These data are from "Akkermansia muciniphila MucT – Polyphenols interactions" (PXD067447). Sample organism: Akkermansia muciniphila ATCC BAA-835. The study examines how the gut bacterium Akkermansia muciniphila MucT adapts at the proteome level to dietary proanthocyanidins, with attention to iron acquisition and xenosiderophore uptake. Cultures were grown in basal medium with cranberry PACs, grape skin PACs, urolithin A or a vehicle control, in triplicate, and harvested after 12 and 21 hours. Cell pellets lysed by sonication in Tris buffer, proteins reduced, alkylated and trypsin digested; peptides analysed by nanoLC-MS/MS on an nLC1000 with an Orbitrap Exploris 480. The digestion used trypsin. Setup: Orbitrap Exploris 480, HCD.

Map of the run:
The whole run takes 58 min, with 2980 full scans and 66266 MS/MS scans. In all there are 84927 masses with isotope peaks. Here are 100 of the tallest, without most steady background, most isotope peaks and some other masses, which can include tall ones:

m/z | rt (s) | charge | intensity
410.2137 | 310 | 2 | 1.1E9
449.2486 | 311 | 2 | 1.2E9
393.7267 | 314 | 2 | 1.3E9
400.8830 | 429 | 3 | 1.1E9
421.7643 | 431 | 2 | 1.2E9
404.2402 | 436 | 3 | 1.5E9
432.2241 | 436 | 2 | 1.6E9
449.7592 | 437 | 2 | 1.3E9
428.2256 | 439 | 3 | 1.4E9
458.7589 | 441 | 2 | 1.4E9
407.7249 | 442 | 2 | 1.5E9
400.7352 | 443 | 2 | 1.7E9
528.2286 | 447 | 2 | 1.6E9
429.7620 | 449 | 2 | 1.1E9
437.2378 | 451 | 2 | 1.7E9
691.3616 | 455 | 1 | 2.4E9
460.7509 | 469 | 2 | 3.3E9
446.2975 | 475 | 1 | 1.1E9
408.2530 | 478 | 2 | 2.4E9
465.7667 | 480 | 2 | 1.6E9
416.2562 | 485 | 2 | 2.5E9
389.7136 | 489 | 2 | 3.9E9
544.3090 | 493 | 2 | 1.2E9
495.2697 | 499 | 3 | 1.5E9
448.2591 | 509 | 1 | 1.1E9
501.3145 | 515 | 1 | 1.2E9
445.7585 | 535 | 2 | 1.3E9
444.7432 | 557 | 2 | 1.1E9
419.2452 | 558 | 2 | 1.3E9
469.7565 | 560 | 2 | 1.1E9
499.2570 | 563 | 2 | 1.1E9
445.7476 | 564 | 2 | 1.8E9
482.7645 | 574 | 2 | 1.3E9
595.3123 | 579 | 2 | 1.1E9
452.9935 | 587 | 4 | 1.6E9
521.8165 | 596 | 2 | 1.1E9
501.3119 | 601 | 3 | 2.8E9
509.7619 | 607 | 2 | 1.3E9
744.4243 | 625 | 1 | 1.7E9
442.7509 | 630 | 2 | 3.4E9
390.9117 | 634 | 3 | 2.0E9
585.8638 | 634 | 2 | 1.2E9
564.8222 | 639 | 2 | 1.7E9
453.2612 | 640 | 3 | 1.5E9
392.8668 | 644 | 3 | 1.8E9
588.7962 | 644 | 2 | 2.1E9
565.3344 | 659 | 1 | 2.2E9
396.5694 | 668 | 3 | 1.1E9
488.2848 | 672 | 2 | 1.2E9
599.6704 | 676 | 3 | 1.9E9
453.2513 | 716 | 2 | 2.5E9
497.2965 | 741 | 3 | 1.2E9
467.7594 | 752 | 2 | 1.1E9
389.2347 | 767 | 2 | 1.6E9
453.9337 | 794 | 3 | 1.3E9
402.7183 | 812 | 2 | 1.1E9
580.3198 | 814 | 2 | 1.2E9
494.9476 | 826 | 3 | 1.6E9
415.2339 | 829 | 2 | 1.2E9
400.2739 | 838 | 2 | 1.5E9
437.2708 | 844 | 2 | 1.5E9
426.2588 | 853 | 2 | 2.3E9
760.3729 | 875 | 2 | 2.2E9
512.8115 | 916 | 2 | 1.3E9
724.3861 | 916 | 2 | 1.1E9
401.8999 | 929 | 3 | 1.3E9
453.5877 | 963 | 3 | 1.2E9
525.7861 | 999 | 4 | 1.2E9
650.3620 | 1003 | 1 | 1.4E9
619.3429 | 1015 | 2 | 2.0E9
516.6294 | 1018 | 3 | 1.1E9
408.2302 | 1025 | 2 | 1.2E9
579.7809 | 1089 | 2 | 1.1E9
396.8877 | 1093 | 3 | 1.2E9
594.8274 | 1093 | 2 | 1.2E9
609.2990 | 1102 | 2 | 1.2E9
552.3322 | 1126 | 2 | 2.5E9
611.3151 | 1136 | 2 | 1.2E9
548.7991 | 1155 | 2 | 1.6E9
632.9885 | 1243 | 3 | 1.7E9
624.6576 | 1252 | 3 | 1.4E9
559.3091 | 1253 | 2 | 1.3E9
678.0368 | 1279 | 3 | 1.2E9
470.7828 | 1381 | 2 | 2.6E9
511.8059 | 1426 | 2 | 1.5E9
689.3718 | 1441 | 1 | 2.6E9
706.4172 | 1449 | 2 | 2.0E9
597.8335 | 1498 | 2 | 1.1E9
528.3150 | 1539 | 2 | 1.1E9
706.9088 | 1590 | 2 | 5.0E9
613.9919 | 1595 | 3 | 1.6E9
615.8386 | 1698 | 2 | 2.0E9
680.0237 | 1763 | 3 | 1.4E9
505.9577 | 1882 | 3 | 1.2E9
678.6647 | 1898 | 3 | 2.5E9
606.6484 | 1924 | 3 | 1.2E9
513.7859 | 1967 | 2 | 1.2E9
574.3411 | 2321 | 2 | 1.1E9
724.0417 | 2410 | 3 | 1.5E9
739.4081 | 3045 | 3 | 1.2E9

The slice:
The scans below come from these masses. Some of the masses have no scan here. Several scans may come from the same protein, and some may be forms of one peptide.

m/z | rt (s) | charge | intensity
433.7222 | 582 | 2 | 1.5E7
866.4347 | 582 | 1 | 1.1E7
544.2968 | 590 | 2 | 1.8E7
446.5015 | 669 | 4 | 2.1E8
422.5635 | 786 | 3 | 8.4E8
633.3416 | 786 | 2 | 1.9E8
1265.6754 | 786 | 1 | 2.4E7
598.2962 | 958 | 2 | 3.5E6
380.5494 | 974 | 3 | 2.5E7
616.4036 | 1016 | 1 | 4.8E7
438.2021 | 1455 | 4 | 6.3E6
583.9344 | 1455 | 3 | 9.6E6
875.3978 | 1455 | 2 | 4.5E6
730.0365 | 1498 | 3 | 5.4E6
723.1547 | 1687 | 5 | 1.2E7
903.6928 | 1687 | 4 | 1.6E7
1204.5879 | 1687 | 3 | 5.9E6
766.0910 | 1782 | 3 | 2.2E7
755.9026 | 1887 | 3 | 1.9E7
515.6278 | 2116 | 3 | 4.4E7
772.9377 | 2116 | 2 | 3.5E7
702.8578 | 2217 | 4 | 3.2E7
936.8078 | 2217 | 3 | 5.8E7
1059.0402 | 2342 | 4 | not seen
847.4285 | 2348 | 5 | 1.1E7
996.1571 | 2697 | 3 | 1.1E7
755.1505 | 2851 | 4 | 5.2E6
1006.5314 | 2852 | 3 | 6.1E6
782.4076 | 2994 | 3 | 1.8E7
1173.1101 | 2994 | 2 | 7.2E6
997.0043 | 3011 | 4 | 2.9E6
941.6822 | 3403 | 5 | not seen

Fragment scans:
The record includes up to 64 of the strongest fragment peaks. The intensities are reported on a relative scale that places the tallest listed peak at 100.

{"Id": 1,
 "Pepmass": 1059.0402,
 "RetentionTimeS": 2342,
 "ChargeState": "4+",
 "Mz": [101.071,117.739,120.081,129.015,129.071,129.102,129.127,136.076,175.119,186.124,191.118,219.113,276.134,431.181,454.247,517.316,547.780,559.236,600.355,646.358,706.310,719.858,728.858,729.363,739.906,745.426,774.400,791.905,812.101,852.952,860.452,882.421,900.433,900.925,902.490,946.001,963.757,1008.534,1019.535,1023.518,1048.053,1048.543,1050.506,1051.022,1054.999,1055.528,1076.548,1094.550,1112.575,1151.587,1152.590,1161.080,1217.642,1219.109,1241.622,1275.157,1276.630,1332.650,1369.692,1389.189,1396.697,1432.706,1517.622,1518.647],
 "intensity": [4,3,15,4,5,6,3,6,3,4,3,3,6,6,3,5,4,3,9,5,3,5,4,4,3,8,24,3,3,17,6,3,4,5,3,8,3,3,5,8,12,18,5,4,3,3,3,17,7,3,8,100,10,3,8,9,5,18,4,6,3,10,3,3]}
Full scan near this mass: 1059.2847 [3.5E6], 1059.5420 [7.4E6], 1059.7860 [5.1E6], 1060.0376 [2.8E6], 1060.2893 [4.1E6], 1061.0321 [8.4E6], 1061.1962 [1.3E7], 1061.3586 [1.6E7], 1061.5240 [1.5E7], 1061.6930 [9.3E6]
Peptide call: FAGKIEVDYAFQSLDDLPEGFSVPEGREKPWGTAHALR (fairly confident, 90%)
Ions assigned: 101.071: imm Q | 120.081: imm F | 136.076: imm Y | 175.119: y1 | 186.124: GK internal | 191.118: a2 | 219.113: b2 | 276.134: b3 | 431.181: SLDD internal | 517.316: b5 | 547.780: b10^2+ | 646.358: b6 | 719.858: b13-H2O^2+ | 728.858: b13^2+ | 729.363: b13^2+ M+1 | 739.906: y13^2+ | 745.426: b7 | 774.400: y21^3+ | 812.101: y22^3+ | 852.952: y15^2+ | 860.452: b8 | 900.433: b16^2+ | 902.490: y16^2+ | 946.001: y17^2+ | 1008.534: y9 | 1019.535: y18^2+ | 1023.518: b9 | 1048.053: y19^2+ | 1076.548: b10-H2O | 1094.550: b10 | 1112.575: y20^2+ | 1152.590: y21-NH3^2+ | 1161.080: y21^2+ | 1217.642: y22^2+ | 1241.622: b11 | 1275.157: y23^2+ | 1332.650: y24^2+ | 1369.692: b12 | 1389.189: y25^2+ | 1432.706: y26^2+

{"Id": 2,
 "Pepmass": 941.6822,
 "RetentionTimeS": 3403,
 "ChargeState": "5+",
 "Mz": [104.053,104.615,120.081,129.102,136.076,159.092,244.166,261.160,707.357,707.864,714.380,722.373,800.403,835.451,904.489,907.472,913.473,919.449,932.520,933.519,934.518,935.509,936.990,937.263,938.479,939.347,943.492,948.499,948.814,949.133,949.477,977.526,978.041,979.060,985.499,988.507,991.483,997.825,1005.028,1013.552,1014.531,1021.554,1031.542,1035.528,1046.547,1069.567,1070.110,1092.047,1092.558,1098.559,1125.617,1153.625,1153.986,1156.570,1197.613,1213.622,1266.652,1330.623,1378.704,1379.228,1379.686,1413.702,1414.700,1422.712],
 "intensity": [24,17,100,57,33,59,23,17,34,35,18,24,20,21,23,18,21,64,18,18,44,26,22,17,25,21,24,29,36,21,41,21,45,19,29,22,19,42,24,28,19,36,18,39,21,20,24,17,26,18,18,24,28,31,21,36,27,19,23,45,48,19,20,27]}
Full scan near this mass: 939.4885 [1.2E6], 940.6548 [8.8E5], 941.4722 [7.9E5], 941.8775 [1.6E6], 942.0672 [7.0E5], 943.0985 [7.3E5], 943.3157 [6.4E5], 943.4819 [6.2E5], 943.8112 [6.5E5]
Peptide call: LPVDPAELVSMNFWLFSPSFIELTEDHFIDFLKEHGQEPK via the M+2 peak (fairly confident, 85%)
Ions assigned: 104.053: imm M | 120.081: imm F | 129.102: y1-H2O | 159.092: imm W | 244.166: y2 | 722.373: b7 | 835.451: b8 | 919.449: y23^3+ | 934.518: b9 | 1021.554: b10 | 1092.047: y18^2+ | 1092.558: y18^2+ M+1 | 1156.570: y19^2+ | 1266.652: b12 | 1378.704: y23^2+ | 1413.702: b13 | 1414.700: b13 M+1 | 1422.712: y12-H2O

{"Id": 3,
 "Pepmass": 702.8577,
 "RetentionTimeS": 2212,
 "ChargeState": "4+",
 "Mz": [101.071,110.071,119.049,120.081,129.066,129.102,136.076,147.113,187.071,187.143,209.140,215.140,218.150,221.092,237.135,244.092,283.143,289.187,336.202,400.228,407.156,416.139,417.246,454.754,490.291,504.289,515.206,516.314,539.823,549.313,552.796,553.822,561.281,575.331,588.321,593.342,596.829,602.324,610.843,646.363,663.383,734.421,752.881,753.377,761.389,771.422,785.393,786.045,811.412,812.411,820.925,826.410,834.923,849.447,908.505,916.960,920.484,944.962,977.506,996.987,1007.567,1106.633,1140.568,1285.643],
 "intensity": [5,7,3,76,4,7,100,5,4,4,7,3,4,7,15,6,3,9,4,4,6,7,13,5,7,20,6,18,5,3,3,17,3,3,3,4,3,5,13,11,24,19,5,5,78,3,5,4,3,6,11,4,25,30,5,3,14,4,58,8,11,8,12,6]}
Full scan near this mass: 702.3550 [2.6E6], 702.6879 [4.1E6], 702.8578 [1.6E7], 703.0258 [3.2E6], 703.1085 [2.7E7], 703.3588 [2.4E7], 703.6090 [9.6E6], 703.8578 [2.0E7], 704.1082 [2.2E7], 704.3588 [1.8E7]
Peptide call: HVVKEPFAVVNADDFYGADAFVQAAK (confident, 99%)
Ions assigned: 101.071: imm Q | 110.071: imm H | 120.081: imm F | 129.066: GA internal | 129.102: y1-H2O | 136.076: imm Y | 147.113: y1 | 187.071: AD internal | 209.140: a2 | 218.150: y2 | 221.092: YG internal | 237.135: b2 | 244.092: GAD internal | 289.187: y3 | 336.202: b3 | 407.156: YGAD internal | 416.139: NADD internal | 417.246: y4 | 454.754: b8^2+ | 504.289: b9^2+ | 516.314: y5 | 553.822: b10^2+ | 575.331: b5-H2O | 593.342: b5 | 602.324: b11-NH3^2+ | 610.843: b11^2+ | 646.363: b12^2+ | 663.383: y6 | 734.421: y7 | 752.881: b14-NH3^2+ | 753.377: b14-NH3^2+ M+1 | 761.389: b14^2+ | 826.410: b15-NH3^2+ | 834.923: b15^2+ | 849.447: y8 | 908.505: b8 | 920.484: y9 | 944.962: b17^2+ | 977.506: y10 | 1007.567: b9 | 1106.633: b10 | 1140.568: y11

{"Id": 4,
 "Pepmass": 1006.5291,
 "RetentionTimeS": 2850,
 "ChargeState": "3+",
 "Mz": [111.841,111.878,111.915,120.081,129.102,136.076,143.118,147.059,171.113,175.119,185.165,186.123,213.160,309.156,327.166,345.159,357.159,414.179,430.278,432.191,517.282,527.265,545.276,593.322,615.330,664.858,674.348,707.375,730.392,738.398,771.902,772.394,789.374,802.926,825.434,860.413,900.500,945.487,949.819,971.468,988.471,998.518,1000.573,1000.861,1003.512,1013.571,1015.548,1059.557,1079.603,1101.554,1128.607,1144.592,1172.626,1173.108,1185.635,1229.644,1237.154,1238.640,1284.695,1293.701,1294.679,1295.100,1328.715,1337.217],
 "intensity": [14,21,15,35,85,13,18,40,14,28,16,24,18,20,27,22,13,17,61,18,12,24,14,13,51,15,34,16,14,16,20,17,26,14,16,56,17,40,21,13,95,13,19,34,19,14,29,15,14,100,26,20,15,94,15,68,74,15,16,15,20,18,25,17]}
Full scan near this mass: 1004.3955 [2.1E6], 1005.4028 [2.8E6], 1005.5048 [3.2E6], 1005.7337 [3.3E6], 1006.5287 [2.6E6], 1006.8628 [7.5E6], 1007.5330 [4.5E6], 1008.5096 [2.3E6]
Peptide call: GIC(+71.04)SIKGGLLDGVEEFVKIQADEDGVVR (fairly confident, 90%)
Ions assigned: 120.081: imm F | 143.118: a2 | 171.113: b2 | 175.119: y1 | 186.123: KG internal | 345.159: b3 | 414.179: b4-H2O | 430.278: y4 | 432.191: b4 | 517.282: a5 | 527.265: b5-H2O | 545.276: b5 | 593.322: b12^2+ | 615.330: y11^2+ | 664.858: y12^2+ | 674.348: y6 | 707.375: b14^2+ | 730.392: b7 | 738.398: y13^2+ | 771.902: b15^2+ | 789.374: y7 | 802.926: y14^2+ | 860.413: y8 | 900.500: b9 | 945.487: y17^2+ | 949.819: y26^3+ | 988.471: y9 | 1000.861: precursor-NH3^3+ | 1013.571: b10 | 1015.548: b19^2+ | 1101.554: y10 | 1128.607: b11 | 1144.592: y21^2+ | 1172.626: b22^2+ | 1173.108: y22^2+ | 1185.635: b12 | 1229.644: y11 | 1284.695: b13 | 1293.701: y24^2+ | 1328.715: y12 | 1337.217: y25^2+

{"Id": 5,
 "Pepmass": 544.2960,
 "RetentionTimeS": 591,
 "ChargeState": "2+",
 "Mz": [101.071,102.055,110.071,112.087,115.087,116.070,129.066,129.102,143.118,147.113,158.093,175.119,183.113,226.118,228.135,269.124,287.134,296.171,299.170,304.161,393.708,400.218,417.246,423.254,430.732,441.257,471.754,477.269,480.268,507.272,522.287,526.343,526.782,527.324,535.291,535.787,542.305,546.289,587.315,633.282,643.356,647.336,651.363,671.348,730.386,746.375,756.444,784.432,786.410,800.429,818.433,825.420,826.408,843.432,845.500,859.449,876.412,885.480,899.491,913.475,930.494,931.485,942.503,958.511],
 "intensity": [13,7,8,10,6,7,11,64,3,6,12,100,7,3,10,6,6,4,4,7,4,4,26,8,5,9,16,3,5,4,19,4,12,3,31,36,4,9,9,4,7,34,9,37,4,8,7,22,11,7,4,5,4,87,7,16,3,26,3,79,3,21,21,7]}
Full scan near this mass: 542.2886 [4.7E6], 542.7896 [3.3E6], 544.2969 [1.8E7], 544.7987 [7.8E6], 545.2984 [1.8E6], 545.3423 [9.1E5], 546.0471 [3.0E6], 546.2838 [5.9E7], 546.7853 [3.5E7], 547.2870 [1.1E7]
Peptide call: GAVGRTELER (confident, 99%)
Ions assigned: 101.071: a2 | 102.055: imm E | 112.087: imm R-NH3 | 129.066: b2 | 158.093: y1-NH3 | 175.119: y1 | 228.135: b3 | 287.134: y2-NH3 | 304.161: y2 | 393.708: y6-NH3^2+ | 400.218: y3-NH3 | 417.246: y3 | 430.732: y7^2+ | 441.257: b5 | 471.754: y8-NH3^2+ | 480.268: y8^2+ | 507.272: y9-NH3^2+ | 535.291: precursor-H2O^2+ | 535.787: precursor-NH3^2+ | 542.305: b6 | 546.289: y4 | 643.356: a7 | 647.336: y5 | 671.348: b7 | 784.432: b8 | 786.410: y6-NH3 | 843.432: y7-NH3 | 885.480: a9 | 913.475: b9 | 942.503: y8-NH3

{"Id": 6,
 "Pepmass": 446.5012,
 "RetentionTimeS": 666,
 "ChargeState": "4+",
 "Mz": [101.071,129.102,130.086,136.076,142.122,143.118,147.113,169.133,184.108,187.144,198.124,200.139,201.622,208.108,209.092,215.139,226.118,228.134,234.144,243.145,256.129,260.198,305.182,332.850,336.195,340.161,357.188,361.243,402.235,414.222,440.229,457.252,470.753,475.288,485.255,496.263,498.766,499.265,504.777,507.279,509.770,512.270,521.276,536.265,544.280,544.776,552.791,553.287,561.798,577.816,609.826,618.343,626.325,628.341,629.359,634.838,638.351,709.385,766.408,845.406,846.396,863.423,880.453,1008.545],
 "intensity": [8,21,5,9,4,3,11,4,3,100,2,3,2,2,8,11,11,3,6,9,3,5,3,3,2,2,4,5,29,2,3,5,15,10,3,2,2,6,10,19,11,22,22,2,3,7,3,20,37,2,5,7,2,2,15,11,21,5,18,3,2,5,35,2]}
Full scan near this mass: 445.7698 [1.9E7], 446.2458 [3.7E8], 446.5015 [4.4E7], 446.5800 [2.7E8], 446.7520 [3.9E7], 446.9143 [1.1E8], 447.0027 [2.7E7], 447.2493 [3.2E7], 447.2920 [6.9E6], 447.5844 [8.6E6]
Peptide call: RTVDGWLSAGKPIPSAK (tentative, 60%)
Ions assigned: 129.102: y1-H2O | 130.086: y1-NH3 | 147.113: y1 | 200.139: y2-H2O | 201.622: y4^2+ | 305.182: y3 | 402.235: y4 | 626.325: b12-NH3^2+ | 634.838: b12^2+
Likely also present: TINKNGAYNTLK, charge 3, m/z 446.25; its peaks: 215.139: b2 | 260.198: y2 | 361.243: y3 | 475.288: y4 | 628.341: b6 | 638.351: y5 | 709.385: y6 | 766.408: y7 | 880.453: y8 | 1008.545: y9

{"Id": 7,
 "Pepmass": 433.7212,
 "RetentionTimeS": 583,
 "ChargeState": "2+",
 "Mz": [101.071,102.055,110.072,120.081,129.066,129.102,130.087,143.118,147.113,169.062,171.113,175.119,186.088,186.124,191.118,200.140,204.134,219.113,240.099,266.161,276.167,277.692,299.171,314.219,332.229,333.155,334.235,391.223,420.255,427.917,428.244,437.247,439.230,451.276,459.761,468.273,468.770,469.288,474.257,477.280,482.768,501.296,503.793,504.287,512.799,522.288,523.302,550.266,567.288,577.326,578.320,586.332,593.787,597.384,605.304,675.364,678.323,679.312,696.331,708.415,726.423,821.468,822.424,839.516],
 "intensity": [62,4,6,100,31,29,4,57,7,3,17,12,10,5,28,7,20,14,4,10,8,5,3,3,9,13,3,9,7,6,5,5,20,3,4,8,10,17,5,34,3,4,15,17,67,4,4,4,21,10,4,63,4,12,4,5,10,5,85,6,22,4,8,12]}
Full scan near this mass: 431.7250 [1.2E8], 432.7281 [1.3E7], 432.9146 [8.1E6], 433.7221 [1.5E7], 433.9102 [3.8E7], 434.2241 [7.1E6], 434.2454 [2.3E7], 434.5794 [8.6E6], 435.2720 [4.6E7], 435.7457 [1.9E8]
Peptide call: AVEQYTR (confident, 99%)
Ions assigned: 101.071: imm Q | 102.055: imm E | 143.118: a2 | 171.113: b2 | 175.119: y1 | 276.167: y2 | 439.230: y3 | 550.266: y4-NH3 | 567.288: y4 | 678.323: y5-H2O | 696.331: y5
Likely also present: GAFANLEKHKGK, charge 3, m/z 433.91; its peaks: 129.066: b2 | 147.113: y1 | 204.134: y2 | 332.229: y3 | 469.288: y4 | 597.384: y5 | 726.423: y6

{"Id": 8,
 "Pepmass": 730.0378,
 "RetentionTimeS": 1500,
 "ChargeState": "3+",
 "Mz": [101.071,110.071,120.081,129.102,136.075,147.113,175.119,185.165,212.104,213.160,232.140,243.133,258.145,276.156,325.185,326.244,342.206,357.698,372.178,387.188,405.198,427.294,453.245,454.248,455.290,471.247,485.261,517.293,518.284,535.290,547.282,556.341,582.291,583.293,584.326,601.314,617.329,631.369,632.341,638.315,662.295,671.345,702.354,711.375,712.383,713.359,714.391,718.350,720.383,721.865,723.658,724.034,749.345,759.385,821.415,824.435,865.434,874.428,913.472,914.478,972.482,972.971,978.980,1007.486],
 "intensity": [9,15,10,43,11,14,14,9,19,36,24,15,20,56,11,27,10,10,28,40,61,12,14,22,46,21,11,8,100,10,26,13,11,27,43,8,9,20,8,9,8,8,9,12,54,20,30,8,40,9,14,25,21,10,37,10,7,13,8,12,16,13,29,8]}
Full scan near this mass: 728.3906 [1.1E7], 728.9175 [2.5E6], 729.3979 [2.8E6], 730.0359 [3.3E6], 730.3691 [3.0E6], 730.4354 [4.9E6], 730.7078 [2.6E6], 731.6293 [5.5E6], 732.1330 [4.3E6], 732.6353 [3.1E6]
Relative to scan 5, the neutral mass is about 1100.51 Da heavier. Recurring here: scan 5's b7, b9 and y1.
Peptide call: GAVGRTELERIAADSDSVEGR (fairly confident, 90%)
Ions assigned: 101.071: a2 | 175.119: y1 | 232.140: y2 | 372.178: ELE internal | 535.290: b10^2+ | 547.282: y5 | 638.315: y12^2+ | 671.345: b7 | 711.375: b14-H2O^2+ | 720.383: b14^2+ | 724.034: precursor-H2O^3+ | 749.345: y7 | 759.385: y14^2+ | 821.415: b16^2+ | 865.434: y16-H2O^2+ | 874.428: y16^2+ | 913.472: b9 | 914.478: b18^2+ | 972.482: y18-NH3^2+ | 978.980: b19^2+ | 1007.486: b20^2+

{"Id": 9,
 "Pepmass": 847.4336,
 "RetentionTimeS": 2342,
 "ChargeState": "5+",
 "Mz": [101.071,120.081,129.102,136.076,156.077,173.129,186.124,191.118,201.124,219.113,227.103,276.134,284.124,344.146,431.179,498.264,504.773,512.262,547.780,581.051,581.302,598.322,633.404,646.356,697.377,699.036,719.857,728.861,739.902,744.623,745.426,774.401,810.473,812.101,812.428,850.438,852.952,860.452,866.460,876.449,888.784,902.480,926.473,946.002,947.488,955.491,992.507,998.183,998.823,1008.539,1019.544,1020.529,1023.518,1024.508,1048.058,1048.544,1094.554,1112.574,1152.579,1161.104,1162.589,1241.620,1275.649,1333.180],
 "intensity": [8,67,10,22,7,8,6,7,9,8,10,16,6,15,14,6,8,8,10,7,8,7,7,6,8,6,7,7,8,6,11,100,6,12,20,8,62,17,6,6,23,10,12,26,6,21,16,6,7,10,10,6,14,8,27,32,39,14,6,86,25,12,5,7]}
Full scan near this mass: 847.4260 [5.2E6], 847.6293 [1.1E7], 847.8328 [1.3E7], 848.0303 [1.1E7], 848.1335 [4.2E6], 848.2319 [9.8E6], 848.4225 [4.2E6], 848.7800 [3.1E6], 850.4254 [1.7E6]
Same neutral mass as scan 1, in a different charge state and at about the same time. Recurring here: that scan's y16^2+, y17^2+, y18^2+, y19^2+, y20^2+, y21^2+, y21^3+ and y22^3+.
Peptide call: FAGKIEVDYAFQSLDDLPEGFSVPEGREKPWGTAHALR (fairly confident, 90%)
Ions assigned: 101.071: imm Q | 120.081: imm F | 136.076: imm Y | 173.129: SL-CO internal | 186.124: GK internal | 191.118: a2 | 201.124: SL internal | 219.113: b2 | 227.103: PE internal | 276.134: b3 | 284.124: PEG internal | 344.146: EVD internal | 431.179: SLDD internal | 504.773: y9^2+ | 512.262: b9^2+ | 547.780: b10^2+ | 646.356: b6 | 699.036: y19^3+ | 719.857: b13-H2O^2+ | 728.861: b13^2+ | 739.902: y13^2+ | 745.426: b7 | 774.401: y21^3+ | 812.101: y22^3+ | 812.428: y22^3+ M+1 | 850.438: y23^3+ | 852.952: y15^2+ | 860.452: b8 | 888.784: y24^3+ | 902.480: y16^2+ | 926.473: y25^3+ | 946.002: y17^2+ | 955.491: y26^3+ | 1008.539: y9 | 1019.544: y18^2+ | 1023.518: b9 | 1048.058: y19^2+ | 1094.554: b10 | 1112.574: y20^2+ | 1152.579: y21-NH3^2+ | 1161.104: y21^2+ | 1241.620: b11

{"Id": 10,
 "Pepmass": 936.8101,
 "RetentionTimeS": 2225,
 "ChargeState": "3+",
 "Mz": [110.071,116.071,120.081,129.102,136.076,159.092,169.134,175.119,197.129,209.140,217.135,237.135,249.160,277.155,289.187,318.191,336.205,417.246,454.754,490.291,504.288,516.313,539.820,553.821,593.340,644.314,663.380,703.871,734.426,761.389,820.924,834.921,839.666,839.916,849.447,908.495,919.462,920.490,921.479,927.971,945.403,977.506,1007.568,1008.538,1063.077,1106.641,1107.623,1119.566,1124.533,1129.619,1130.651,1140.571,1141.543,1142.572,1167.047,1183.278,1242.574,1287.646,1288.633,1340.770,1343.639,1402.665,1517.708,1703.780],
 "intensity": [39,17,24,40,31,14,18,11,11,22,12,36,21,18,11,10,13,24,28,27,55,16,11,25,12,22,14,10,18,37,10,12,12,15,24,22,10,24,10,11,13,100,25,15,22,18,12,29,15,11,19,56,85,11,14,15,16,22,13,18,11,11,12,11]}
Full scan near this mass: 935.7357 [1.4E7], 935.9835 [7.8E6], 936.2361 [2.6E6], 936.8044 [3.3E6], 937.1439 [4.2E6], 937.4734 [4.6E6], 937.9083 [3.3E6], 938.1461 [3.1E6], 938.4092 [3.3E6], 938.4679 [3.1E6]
Same neutral mass as scan 3, at another charge and at about the same time. Shared peaks include that scan's y4, y5, y6, y7, y8, y9, y10 and y11.
Peptide call: HVVKEPFAVVNADDFYGADAFVQAAK (confident, 99%)
Ions assigned: 110.071: imm H | 120.081: imm F | 129.102: y1-H2O | 136.076: imm Y | 209.140: a2 | 237.135: b2 | 289.187: y3 | 318.191: b3-H2O | 336.205: b3 | 417.246: y4 | 454.754: b8^2+ | 504.288: b9^2+ | 516.313: y5 | 553.821: b10^2+ | 593.340: b5 | 644.314: y12^2+ | 663.380: y6 | 703.871: b13^2+ | 734.426: y7 | 761.389: b14^2+ | 834.921: b15^2+ | 849.447: y8 | 908.495: b8 | 920.490: y9 | 977.506: y10 | 1007.568: b9 | 1106.641: b10 | 1140.571: y11 | 1287.646: y12 | 1402.665: y13 | 1517.708: y14

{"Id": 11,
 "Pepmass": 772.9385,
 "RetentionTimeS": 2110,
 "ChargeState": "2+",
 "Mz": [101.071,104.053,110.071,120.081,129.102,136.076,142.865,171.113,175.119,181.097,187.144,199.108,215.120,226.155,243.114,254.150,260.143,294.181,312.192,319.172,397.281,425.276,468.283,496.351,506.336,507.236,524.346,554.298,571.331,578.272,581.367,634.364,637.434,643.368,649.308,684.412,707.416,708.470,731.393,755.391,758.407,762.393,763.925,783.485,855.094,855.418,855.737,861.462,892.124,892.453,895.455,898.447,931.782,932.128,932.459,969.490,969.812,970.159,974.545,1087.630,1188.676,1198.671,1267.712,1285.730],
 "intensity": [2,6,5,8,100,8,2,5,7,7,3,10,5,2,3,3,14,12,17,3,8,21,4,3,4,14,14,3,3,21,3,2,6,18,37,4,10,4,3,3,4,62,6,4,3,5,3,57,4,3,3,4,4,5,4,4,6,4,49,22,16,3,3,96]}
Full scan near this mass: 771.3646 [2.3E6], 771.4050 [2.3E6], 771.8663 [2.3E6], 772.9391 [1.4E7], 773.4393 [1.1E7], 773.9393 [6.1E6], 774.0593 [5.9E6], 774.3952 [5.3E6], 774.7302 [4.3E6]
Peptide call: MKPTLLVLAAGMGSR (confident, 99%)
Ions assigned: 104.053: imm M | 171.113: PT-CO internal | 175.119: y1 | 181.097: PT-H2O internal | 199.108: PT internal | 226.155: KP internal | 243.114: b2-NH3 | 260.143: b2 | 294.181: PTL-H2O internal | 312.192: PTL internal | 319.172: y3 | 397.281: LVLA internal | 425.276: PTLL internal | 507.236: y5 | 524.346: PTLLV internal | 554.298: b5-NH3 | 571.331: b5 | 578.272: y6 | 634.364: y13-H2O^2+ | 643.368: y13^2+ | 649.308: y7 | 684.412: b6 | 707.416: y14^2+ | 762.393: y8 | 763.925: precursor-H2O^2+ | 783.485: b7 | 861.462: y9 | 974.545: y10 | 1087.630: y11 | 1188.676: y12 | 1267.712: y13-H2O | 1285.730: y13

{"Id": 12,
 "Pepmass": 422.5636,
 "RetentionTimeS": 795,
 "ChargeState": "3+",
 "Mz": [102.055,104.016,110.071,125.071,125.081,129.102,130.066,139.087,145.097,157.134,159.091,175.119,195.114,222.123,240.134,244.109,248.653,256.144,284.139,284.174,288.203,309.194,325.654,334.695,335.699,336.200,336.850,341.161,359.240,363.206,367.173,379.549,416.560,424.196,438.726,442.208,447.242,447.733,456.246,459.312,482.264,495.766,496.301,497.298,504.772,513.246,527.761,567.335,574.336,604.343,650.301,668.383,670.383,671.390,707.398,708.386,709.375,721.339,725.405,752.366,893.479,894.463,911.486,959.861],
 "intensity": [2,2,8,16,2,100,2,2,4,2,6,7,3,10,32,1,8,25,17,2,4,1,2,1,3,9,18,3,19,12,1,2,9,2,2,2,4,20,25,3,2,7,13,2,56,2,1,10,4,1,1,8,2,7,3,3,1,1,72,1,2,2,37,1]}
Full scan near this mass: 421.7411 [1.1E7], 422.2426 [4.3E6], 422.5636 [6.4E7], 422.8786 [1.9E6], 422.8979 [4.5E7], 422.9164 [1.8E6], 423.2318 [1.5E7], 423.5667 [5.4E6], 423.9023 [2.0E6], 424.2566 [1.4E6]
Peptide call: EKPWGTAHALR (confident, 99%)
Ions assigned: 102.055: a1 | 110.071: imm H | 159.091: imm W | 175.119: y1 | 240.134: b2-H2O | 244.109: WG internal | 248.653: y4^2+ | 256.144: PW-CO internal | 284.139: PW internal | 284.174: y5^2+ | 288.203: y2 | 334.695: y6^2+ | 336.850: y9^3+ | 341.161: PWG internal | 359.240: y3 | 363.206: y7^2+ | 367.173: GTAH internal | 379.549: y10^3+ | 416.560: precursor-H2O^3+ | 442.208: PWGT internal | 447.242: y8-H2O^2+ | 447.733: y8-NH3^2+ | 456.246: y8^2+ | 495.766: y9-H2O^2+ | 496.301: y4 | 504.772: y9^2+ | 513.246: PWGTA internal | 567.335: y5 | 650.301: PWGTAH internal | 668.383: y6 | 707.398: y7-H2O | 708.386: y7-NH3 | 725.405: y7 | 752.366: b7-H2O | 893.479: y8-H2O | 894.463: y8-NH3 | 911.486: y8

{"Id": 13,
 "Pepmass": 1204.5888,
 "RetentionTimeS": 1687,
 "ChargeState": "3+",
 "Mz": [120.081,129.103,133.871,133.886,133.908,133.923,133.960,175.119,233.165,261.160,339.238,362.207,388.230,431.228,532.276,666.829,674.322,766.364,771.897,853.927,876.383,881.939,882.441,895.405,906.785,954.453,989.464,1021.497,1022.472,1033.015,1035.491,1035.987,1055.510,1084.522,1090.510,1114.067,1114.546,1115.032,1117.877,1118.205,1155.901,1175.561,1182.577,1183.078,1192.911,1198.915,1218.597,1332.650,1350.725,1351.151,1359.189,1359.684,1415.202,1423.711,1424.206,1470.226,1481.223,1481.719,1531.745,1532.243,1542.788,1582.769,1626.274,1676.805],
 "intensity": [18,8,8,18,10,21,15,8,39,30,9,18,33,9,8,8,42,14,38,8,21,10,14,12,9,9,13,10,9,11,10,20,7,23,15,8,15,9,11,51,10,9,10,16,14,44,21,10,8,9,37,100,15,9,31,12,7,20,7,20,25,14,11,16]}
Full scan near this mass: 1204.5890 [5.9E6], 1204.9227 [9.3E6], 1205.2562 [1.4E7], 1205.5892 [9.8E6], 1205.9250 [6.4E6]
Peptide call: FLTSTTDEPGKAHYGMIGYPLKNTLSDNGDVNR (confident, 98%)
Ions assigned: 120.081: imm F | 175.119: y1 | 233.165: a2 | 261.160: b2 | 339.238: PLK internal | 362.207: b3 | 388.230: y3 | 431.228: b4-H2O | 532.276: b5-H2O | 666.829: y12^2+ | 674.322: y6 | 766.364: b7 | 771.897: y14^2+ | 876.383: y8 | 881.939: y16^2+ | 882.441: y16^2+ M+1 | 895.405: b8 | 989.464: y9 | 1035.491: b19^2+ | 1035.987: b19^2+ M+1 | 1090.510: y10 | 1182.577: y21^2+ | 1183.078: y21^2+ M+1 | 1198.915: precursor-NH3^3+ | 1332.650: y12 | 1359.189: y25^2+ | 1359.684: b25-H2O^2+ | 1423.711: y26^2+ | 1481.223: y27^2+ | 1481.719: y27^2+ M+1 | 1531.745: y28^2+ | 1532.243: y28^2+ M+1 | 1542.788: y14

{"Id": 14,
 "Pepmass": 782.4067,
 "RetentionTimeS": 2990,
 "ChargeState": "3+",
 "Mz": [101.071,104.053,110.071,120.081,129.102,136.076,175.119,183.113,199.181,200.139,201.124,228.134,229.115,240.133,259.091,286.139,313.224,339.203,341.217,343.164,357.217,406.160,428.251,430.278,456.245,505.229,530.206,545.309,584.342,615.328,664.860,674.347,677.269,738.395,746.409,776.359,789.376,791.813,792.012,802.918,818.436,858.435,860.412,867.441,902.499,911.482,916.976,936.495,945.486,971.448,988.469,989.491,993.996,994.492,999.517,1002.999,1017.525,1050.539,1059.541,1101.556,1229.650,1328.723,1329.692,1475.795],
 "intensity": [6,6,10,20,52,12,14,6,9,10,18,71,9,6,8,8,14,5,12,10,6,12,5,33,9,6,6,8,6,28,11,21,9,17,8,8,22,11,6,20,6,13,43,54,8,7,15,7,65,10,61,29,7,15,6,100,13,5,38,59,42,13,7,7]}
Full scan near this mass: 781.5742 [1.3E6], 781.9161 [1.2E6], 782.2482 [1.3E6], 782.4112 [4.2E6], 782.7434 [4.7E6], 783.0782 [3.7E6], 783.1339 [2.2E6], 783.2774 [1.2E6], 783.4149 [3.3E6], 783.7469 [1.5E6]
Against scan 4, the neutral mass is about 672.37 Da lighter. Recurring here: that scan's y10, y11, y11^2+, y12, y12^2+, y13^2+, y14^2+ and y17^2+. Moved by the same mass: scan 4's b9 to 228.134 (b3 here), b11 to 456.245 (b5 here).
Peptide call: GGLLDGVEEFVKIQADEDGVVR (confident, 99%)
Ions assigned: 101.071: imm Q | 120.081: imm F | 175.119: y1 | 200.139: a3 | 228.134: b3 | 259.091: EE internal | 286.139: LDG internal | 313.224: a4 | 341.217: b4 | 406.160: EEF internal | 428.251: a5 | 430.278: y4 | 456.245: b5 | 505.229: VEEF internal | 545.309: y5 | 615.328: y11^2+ | 664.860: y12^2+ | 674.347: y6 | 738.395: y13^2+ | 789.376: y7 | 802.918: y14^2+ | 858.435: y15-H2O^2+ | 860.412: y8 | 867.441: y15^2+ | 916.976: y16^2+ | 945.486: y17^2+ | 971.448: y9-NH3 | 988.469: y9 | 993.996: y18-H2O^2+ | 994.492: y18-NH3^2+ | 1002.999: y18^2+ | 1050.539: y19-H2O^2+ | 1059.541: y19^2+ | 1101.556: y10 | 1229.650: y11 | 1328.723: y12 | 1475.795: y13

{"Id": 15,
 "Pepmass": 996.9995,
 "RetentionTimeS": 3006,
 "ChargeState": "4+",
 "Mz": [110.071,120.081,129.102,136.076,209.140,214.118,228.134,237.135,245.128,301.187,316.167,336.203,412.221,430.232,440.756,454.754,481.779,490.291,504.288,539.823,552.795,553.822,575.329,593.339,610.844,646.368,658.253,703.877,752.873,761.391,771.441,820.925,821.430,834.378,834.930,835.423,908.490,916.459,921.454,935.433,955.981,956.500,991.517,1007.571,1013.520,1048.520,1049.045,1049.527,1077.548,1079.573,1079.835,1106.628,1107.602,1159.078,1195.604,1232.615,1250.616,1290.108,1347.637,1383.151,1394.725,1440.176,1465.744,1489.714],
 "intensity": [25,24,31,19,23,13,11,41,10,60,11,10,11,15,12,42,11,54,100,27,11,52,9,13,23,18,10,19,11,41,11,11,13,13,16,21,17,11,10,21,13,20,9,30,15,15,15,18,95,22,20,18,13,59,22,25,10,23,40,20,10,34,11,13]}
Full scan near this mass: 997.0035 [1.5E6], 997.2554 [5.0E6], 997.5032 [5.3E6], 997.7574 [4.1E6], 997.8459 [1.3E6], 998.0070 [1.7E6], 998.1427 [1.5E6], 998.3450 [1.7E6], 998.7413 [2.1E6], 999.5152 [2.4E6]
Relative to scan 10, the neutral mass is about 1176.56 Da heavier. The peaks in common include scan 10's b8^2+, b9, b9^2+, b10, b10^2+, b13^2+, b14^2+ and b15^2+. Shifted by that mass, divided by the ion's charge: scan 10's y3 to 1465.744 (y14 here), y12^2+ to 1232.615 (y23^2+ here).
Peptide call: HVVKEPFAVVNADDFYGADAFVQAAKFLTSTTDEPGK (confident, 99%)
Ions assigned: 110.071: imm H | 120.081: imm F | 129.102: y1-H2O | 136.076: imm Y | 209.140: a2 | 214.118: VN internal | 228.134: VQ internal | 237.135: b2 | 245.128: PF internal | 301.187: y3 | 316.167: PFA internal | 336.203: b3 | 412.221: y4-H2O | 430.232: y4 | 454.754: b8^2+ | 504.288: b9^2+ | 553.822: b10^2+ | 575.329: b5-H2O | 593.339: b5 | 610.844: b11^2+ | 646.368: b12^2+ | 703.877: b13^2+ | 752.873: b14-NH3^2+ | 761.391: b14^2+ | 834.378: y8 | 834.930: b15^2+ | 908.490: b8 | 916.459: b16^2+ | 935.433: y9 | 955.981: y18^2+ | 1007.571: b9 | 1013.520: y19^2+ | 1048.520: y10 | 1049.045: y20^2+ | 1049.527: y10 M+1 | 1077.548: y21^2+ | 1106.628: b10 | 1159.078: y22^2+ | 1195.604: y11 | 1232.615: y23^2+ | 1290.108: y24^2+ | 1347.637: y25^2+ | 1383.151: y26^2+ | 1394.725: y13 | 1440.176: y27^2+ | 1465.744: y14 | 1489.714: y28^2+

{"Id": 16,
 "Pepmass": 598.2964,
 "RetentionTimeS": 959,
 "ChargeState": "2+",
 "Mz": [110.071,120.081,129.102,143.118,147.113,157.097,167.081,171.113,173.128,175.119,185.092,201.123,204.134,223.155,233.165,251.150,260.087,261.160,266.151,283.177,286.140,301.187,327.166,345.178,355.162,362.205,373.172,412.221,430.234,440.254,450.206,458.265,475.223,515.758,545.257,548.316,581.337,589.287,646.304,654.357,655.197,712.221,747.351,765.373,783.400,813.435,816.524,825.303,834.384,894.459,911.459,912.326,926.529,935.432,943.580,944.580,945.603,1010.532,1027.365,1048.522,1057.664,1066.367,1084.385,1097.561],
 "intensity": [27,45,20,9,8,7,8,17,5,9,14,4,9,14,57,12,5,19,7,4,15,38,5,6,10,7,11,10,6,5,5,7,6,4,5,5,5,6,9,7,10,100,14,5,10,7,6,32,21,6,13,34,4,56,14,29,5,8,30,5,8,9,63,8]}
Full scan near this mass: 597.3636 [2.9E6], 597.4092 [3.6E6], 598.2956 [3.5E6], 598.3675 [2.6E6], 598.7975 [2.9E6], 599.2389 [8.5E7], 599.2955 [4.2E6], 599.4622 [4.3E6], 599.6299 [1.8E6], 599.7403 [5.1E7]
Against scan 15, this peptide measures about 2789.39 Da lighter. The peaks in common include that scan's y3, y4, y8, y9 and y10.
Peptide call: FLTSTTDEPGK (confident, 99%)
Ions assigned: 120.081: imm F | 129.102: y1-H2O | 147.113: y1 | 204.134: y2 | 233.165: a2 | 261.160: b2 | 283.177: y3-H2O | 301.187: y3 | 362.205: b3 | 412.221: y4-H2O | 430.234: y4 | 515.758: y10-H2O^2+ | 545.257: y5 | 589.287: precursor-H2O^2+ | 646.304: y6 | 747.351: y7 | 834.384: y8 | 935.432: y9 | 1048.522: y10

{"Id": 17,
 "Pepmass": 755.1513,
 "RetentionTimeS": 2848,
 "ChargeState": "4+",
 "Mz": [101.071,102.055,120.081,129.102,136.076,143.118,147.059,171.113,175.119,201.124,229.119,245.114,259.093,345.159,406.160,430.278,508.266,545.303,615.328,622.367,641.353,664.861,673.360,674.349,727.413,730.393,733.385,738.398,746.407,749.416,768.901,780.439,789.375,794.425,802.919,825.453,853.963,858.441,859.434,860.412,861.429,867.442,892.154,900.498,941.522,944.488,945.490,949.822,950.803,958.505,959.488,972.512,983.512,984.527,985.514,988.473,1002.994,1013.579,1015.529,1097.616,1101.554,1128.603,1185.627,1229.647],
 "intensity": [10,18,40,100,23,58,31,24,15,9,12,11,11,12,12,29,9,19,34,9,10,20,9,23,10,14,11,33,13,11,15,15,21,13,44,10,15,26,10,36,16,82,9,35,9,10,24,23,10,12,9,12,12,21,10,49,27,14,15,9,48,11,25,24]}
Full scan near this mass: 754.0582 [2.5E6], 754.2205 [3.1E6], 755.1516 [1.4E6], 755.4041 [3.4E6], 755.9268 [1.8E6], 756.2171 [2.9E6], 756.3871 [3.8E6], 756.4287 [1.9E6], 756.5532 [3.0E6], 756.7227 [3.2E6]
The same neutral mass as scan 4, at another charge and at about the same time. Recurring here: scan 4's y10, y11, y11^2+, y12^2+, y13^2+, y14^2+, y17^2+ and y26^3+.
Peptide call: GIC(+71.04)SIKGGLLDGVEEFVKIQADEDGVVR (fairly confident, 90%)
Ions assigned: 101.071: imm Q | 102.055: imm E | 120.081: imm F | 143.118: a2 | 171.113: b2 | 175.119: y1 | 201.124: SI internal | 229.119: LD internal | 259.093: EE internal | 345.159: b3 | 406.160: EEF internal | 430.278: y4 | 545.303: y5 | 615.328: y11^2+ | 664.861: y12^2+ | 674.349: y6 | 730.393: b7 | 738.398: y13^2+ | 789.375: y7 | 802.919: y14^2+ | 858.441: y15-H2O^2+ | 860.412: y8 | 867.442: y15^2+ | 900.498: b9 | 945.490: y17^2+ | 949.822: y26^3+ | 988.473: y9 | 1002.994: y18^2+ | 1013.579: b10 | 1101.554: y10 | 1128.603: b11 | 1185.627: b12 | 1229.647: y11

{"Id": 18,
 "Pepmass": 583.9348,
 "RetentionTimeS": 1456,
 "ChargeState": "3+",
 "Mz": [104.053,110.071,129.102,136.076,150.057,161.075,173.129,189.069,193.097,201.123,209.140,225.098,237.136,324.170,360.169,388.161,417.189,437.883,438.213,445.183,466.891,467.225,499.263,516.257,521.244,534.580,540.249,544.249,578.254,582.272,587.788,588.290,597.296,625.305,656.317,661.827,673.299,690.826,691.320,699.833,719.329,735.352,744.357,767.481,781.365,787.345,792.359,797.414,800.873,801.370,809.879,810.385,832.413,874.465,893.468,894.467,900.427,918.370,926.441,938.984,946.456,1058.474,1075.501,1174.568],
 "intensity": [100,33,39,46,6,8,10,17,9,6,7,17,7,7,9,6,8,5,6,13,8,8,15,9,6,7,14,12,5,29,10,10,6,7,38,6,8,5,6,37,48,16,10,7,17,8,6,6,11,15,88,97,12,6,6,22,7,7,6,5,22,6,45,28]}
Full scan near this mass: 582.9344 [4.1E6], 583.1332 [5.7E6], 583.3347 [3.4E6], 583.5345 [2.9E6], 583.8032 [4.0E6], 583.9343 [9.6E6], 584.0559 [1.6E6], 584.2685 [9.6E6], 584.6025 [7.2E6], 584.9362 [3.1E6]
Peptide call: MGYSHVENLHRFEM (confident, 99%)
Ions assigned: 104.053: imm M | 110.071: imm H | 136.076: imm Y | 150.057: y1 | 161.075: a2 | 189.069: b2 | 209.140: HV-CO internal | 225.098: SH internal | 237.136: HV internal | 324.170: SHV internal | 360.169: y5^2+ | 388.161: YSH internal | 445.183: GYSH internal | 466.891: y11^3+ | 467.225: y11^3+ M+1 | 521.244: y12^3+ | 540.249: y13^3+ | 578.254: precursor-NH3^3+ | 582.272: y4 | 587.788: y9^2+ | 588.290: y9^2+ M+1 | 656.317: y10^2+ | 690.826: y11-H2O^2+ | 691.320: y11-NH3^2+ | 699.833: y11^2+ | 719.329: y5 | 781.365: y12^2+ | 792.359: b13-NH3^2+ | 800.873: b13^2+ | 801.370: y13-NH3^2+ | 809.879: y13^2+ | 810.385: y13^2+ M+1 | 832.413: y6 | 918.370: b8 | 946.456: y7 | 1058.474: y8-NH3 | 1075.501: y8 | 1174.568: y9

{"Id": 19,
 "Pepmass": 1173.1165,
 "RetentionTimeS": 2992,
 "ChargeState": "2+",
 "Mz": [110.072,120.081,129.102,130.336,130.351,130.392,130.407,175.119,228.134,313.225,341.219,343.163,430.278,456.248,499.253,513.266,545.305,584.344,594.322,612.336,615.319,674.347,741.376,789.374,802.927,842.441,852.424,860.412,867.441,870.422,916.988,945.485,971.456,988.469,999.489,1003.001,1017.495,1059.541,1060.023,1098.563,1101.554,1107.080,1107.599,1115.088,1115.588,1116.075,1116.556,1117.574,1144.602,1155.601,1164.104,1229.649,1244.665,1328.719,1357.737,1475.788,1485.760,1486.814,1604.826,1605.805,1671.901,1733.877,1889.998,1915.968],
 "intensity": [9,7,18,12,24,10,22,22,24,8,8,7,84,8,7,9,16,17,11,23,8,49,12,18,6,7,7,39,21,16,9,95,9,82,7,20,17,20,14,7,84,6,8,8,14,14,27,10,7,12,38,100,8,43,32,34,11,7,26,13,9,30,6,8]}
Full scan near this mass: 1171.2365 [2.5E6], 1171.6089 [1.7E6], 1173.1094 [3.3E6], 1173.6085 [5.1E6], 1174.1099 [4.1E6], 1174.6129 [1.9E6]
Same neutral mass as scan 14, in a different charge state and at about the same time. The peaks in common include scan 14's y11, y12, y13, y14^2+, y15^2+, y17^2+, y18^2+ and y19^2+.
Peptide call: GGLLDGVEEFVKIQADEDGVVR (fairly confident, 90%)
Ions assigned: 120.081: imm F | 175.119: y1 | 228.134: b3 | 313.225: a4 | 341.219: b4 | 430.278: y4 | 456.248: b5 | 513.266: b6 | 545.305: y5 | 584.344: a7 | 594.322: b7-H2O | 612.336: b7 | 674.347: y6 | 741.376: b8 | 789.374: y7 | 802.927: y14^2+ | 860.412: y8 | 867.441: y15^2+ | 870.422: b9 | 945.485: y17^2+ | 988.469: y9 | 999.489: b10-H2O | 1003.001: y18^2+ | 1017.495: b10 | 1059.541: y19^2+ | 1101.554: y10 | 1107.080: y20-H2O^2+ | 1116.075: y20^2+ | 1116.556: b11 | 1144.602: y21^2+ | 1164.104: precursor-H2O^2+ | 1229.649: y11 | 1244.665: b12 | 1328.719: y12 | 1357.737: b13 | 1475.788: y13 | 1604.826: y14 | 1733.877: y15

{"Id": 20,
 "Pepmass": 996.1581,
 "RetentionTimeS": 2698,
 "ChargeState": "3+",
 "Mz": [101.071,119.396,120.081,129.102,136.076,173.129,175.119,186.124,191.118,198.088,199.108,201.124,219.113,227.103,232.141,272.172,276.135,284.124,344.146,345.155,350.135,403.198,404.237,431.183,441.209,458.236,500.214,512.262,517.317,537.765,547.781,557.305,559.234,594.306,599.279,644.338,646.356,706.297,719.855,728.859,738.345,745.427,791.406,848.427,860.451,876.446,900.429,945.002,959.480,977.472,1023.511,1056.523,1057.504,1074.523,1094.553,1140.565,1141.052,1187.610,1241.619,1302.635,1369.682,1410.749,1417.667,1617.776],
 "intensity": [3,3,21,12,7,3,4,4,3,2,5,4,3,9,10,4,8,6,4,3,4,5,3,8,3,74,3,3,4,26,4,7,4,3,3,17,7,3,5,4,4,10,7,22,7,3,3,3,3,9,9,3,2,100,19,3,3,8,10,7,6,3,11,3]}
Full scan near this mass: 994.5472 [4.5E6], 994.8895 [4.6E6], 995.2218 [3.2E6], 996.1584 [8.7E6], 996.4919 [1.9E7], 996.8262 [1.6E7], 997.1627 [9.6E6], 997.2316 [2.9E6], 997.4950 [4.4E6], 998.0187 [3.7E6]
Against scan 9, the neutral mass is about 1246.68 Da lighter. The peaks in common include that scan's b7, b8, b9, b9^2+, b10, b10^2+, b11 and b13^2+. Moved by the same mass, divided by the ion's charge: that scan's y21^2+ to 537.765 (y10^2+ here).
Peptide call: FAGKIEVDYAFQSLDDLPEGFSVPEGR (confident, 99%)
Ions assigned: 101.071: imm Q | 120.081: imm F | 136.076: imm Y | 173.129: SL-CO internal | 175.119: y1 | 186.124: GK internal | 191.118: a2 | 199.108: PE-CO internal | 201.124: SL internal | 219.113: b2 | 227.103: PE internal | 232.141: y2 | 276.135: b3 | 284.124: PEG internal | 344.146: EVD internal | 350.135: DYA internal | 441.209: y4-NH3 | 458.236: y4 | 512.262: b9^2+ | 517.317: b5 | 537.765: y10^2+ | 547.781: b10^2+ | 557.305: y5 | 594.306: y11^2+ | 644.338: y6 | 646.356: b6 | 719.855: b13-H2O^2+ | 728.859: b13^2+ | 745.427: b7 | 791.406: y7 | 848.427: y8 | 860.451: b8 | 900.429: b16^2+ | 977.472: y9 | 1023.511: b9 | 1057.504: y10-NH3 | 1074.523: y10 | 1094.553: b10 | 1187.610: y11 | 1241.619: b11 | 1302.635: y12 | 1369.682: b12 | 1417.667: y13 | 1617.776: y15

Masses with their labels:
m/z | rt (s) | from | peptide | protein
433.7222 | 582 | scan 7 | AVEQYTR | MotA/TolQ/ExbB proton channel (B2UN68)
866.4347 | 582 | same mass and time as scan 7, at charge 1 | AVEQYTR | MotA/TolQ/ExbB proton channel (B2UN68)
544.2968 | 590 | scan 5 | GAVGRTELER | MotA/TolQ/ExbB proton channel (B2UN68)
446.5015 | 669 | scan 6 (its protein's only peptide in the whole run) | RTVDGWLSAGKPIPSAK (uncertain) | Peptidase S24/S26A/S26B/S26C domain-containing protein (A0A2N8HBV9), if the peptide is right (rests on one peptide)
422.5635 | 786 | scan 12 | EKPWGTAHALR | Nucleotidyltransferase (A0A2N8IJL4)
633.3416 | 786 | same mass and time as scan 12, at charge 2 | EKPWGTAHALR | Nucleotidyltransferase (A0A2N8IJL4)
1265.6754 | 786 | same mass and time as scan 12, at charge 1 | EKPWGTAHALR | Nucleotidyltransferase (A0A2N8IJL4)
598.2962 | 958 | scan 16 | FLTSTTDEPGK | Nucleotidyltransferase (A0A2N8IJL4)
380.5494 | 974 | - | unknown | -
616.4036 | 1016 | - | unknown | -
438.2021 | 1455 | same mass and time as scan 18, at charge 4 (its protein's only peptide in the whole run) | MGYSHVENLHRFEM | Rhodanese domain protein (B2ULB9) (rests on one peptide)
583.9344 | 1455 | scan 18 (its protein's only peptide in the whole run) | MGYSHVENLHRFEM | Rhodanese domain protein (B2ULB9) (rests on one peptide)
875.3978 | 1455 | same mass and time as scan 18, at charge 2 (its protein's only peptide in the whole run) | MGYSHVENLHRFEM | Rhodanese domain protein (B2ULB9) (rests on one peptide)
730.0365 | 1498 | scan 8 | GAVGRTELERIAADSDSVEGR | MotA/TolQ/ExbB proton channel (B2UN68)
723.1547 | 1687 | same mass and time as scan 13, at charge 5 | FLTSTTDEPGKAHYGMIGYPLKNTLSDNGDVNR | Nucleotidyltransferase (A0A2N8IJL4)
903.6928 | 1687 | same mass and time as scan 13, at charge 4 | FLTSTTDEPGKAHYGMIGYPLKNTLSDNGDVNR | Nucleotidyltransferase (A0A2N8IJL4)
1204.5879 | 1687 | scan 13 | FLTSTTDEPGKAHYGMIGYPLKNTLSDNGDVNR | Nucleotidyltransferase (A0A2N8IJL4)
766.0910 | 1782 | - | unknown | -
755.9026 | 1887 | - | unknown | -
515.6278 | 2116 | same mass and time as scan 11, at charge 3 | MKPTLLVLAAGMGSR | Nucleotidyltransferase (A0A2N8IJL4)
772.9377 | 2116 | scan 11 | MKPTLLVLAAGMGSR | Nucleotidyltransferase (A0A2N8IJL4)
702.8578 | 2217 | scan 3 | HVVKEPFAVVNADDFYGADAFVQAAK | Nucleotidyltransferase (A0A2N8IJL4)
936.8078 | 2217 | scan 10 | HVVKEPFAVVNADDFYGADAFVQAAK | Nucleotidyltransferase (A0A2N8IJL4)
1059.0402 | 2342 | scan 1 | FAGKIEVDYAFQSLDDLPEGFSVPEGREKPWGTAHALR | Nucleotidyltransferase (A0A2N8IJL4)
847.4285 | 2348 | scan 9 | FAGKIEVDYAFQSLDDLPEGFSVPEGREKPWGTAHALR | Nucleotidyltransferase (A0A2N8IJL4)
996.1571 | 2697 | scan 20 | FAGKIEVDYAFQSLDDLPEGFSVPEGR | Nucleotidyltransferase (A0A2N8IJL4)
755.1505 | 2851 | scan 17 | GIC(+71.04)SIKGGLLDGVEEFVKIQADEDGVVR | Nucleotidyltransferase (A0A2N8IJL4)
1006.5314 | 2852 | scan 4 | GIC(+71.04)SIKGGLLDGVEEFVKIQADEDGVVR | Nucleotidyltransferase (A0A2N8IJL4)
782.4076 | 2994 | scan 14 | GGLLDGVEEFVKIQADEDGVVR | Nucleotidyltransferase (A0A2N8IJL4)
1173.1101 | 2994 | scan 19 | GGLLDGVEEFVKIQADEDGVVR | Nucleotidyltransferase (A0A2N8IJL4)
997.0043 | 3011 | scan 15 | HVVKEPFAVVNADDFYGADAFVQAAKFLTSTTDEPGK | Nucleotidyltransferase (A0A2N8IJL4)
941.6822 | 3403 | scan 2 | LPVDPAELVSMNFWLFSPSFIELTEDHFIDFLKEHGQEPK via the M+2 peak | Nucleotidyltransferase (A0A2N8IJL4)

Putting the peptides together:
- Scans 1, 2, 3, 4, 9, 10, 11, 12, 13, 14, 15, 16, 17, 19 and 20: 11 peptides of Nucleotidyltransferase (CXU09_07540, A0A2N8IJL4). These scans cover residues 1-15, 68-105, 109-195 and 204-243 of its 302 residues.
- Scans 5, 7 and 8: 3 peptides of MotA/TolQ/ExbB proton channel (Amuc_1865, B2UN68). These scans cover residues 54-81 of its 210 residues.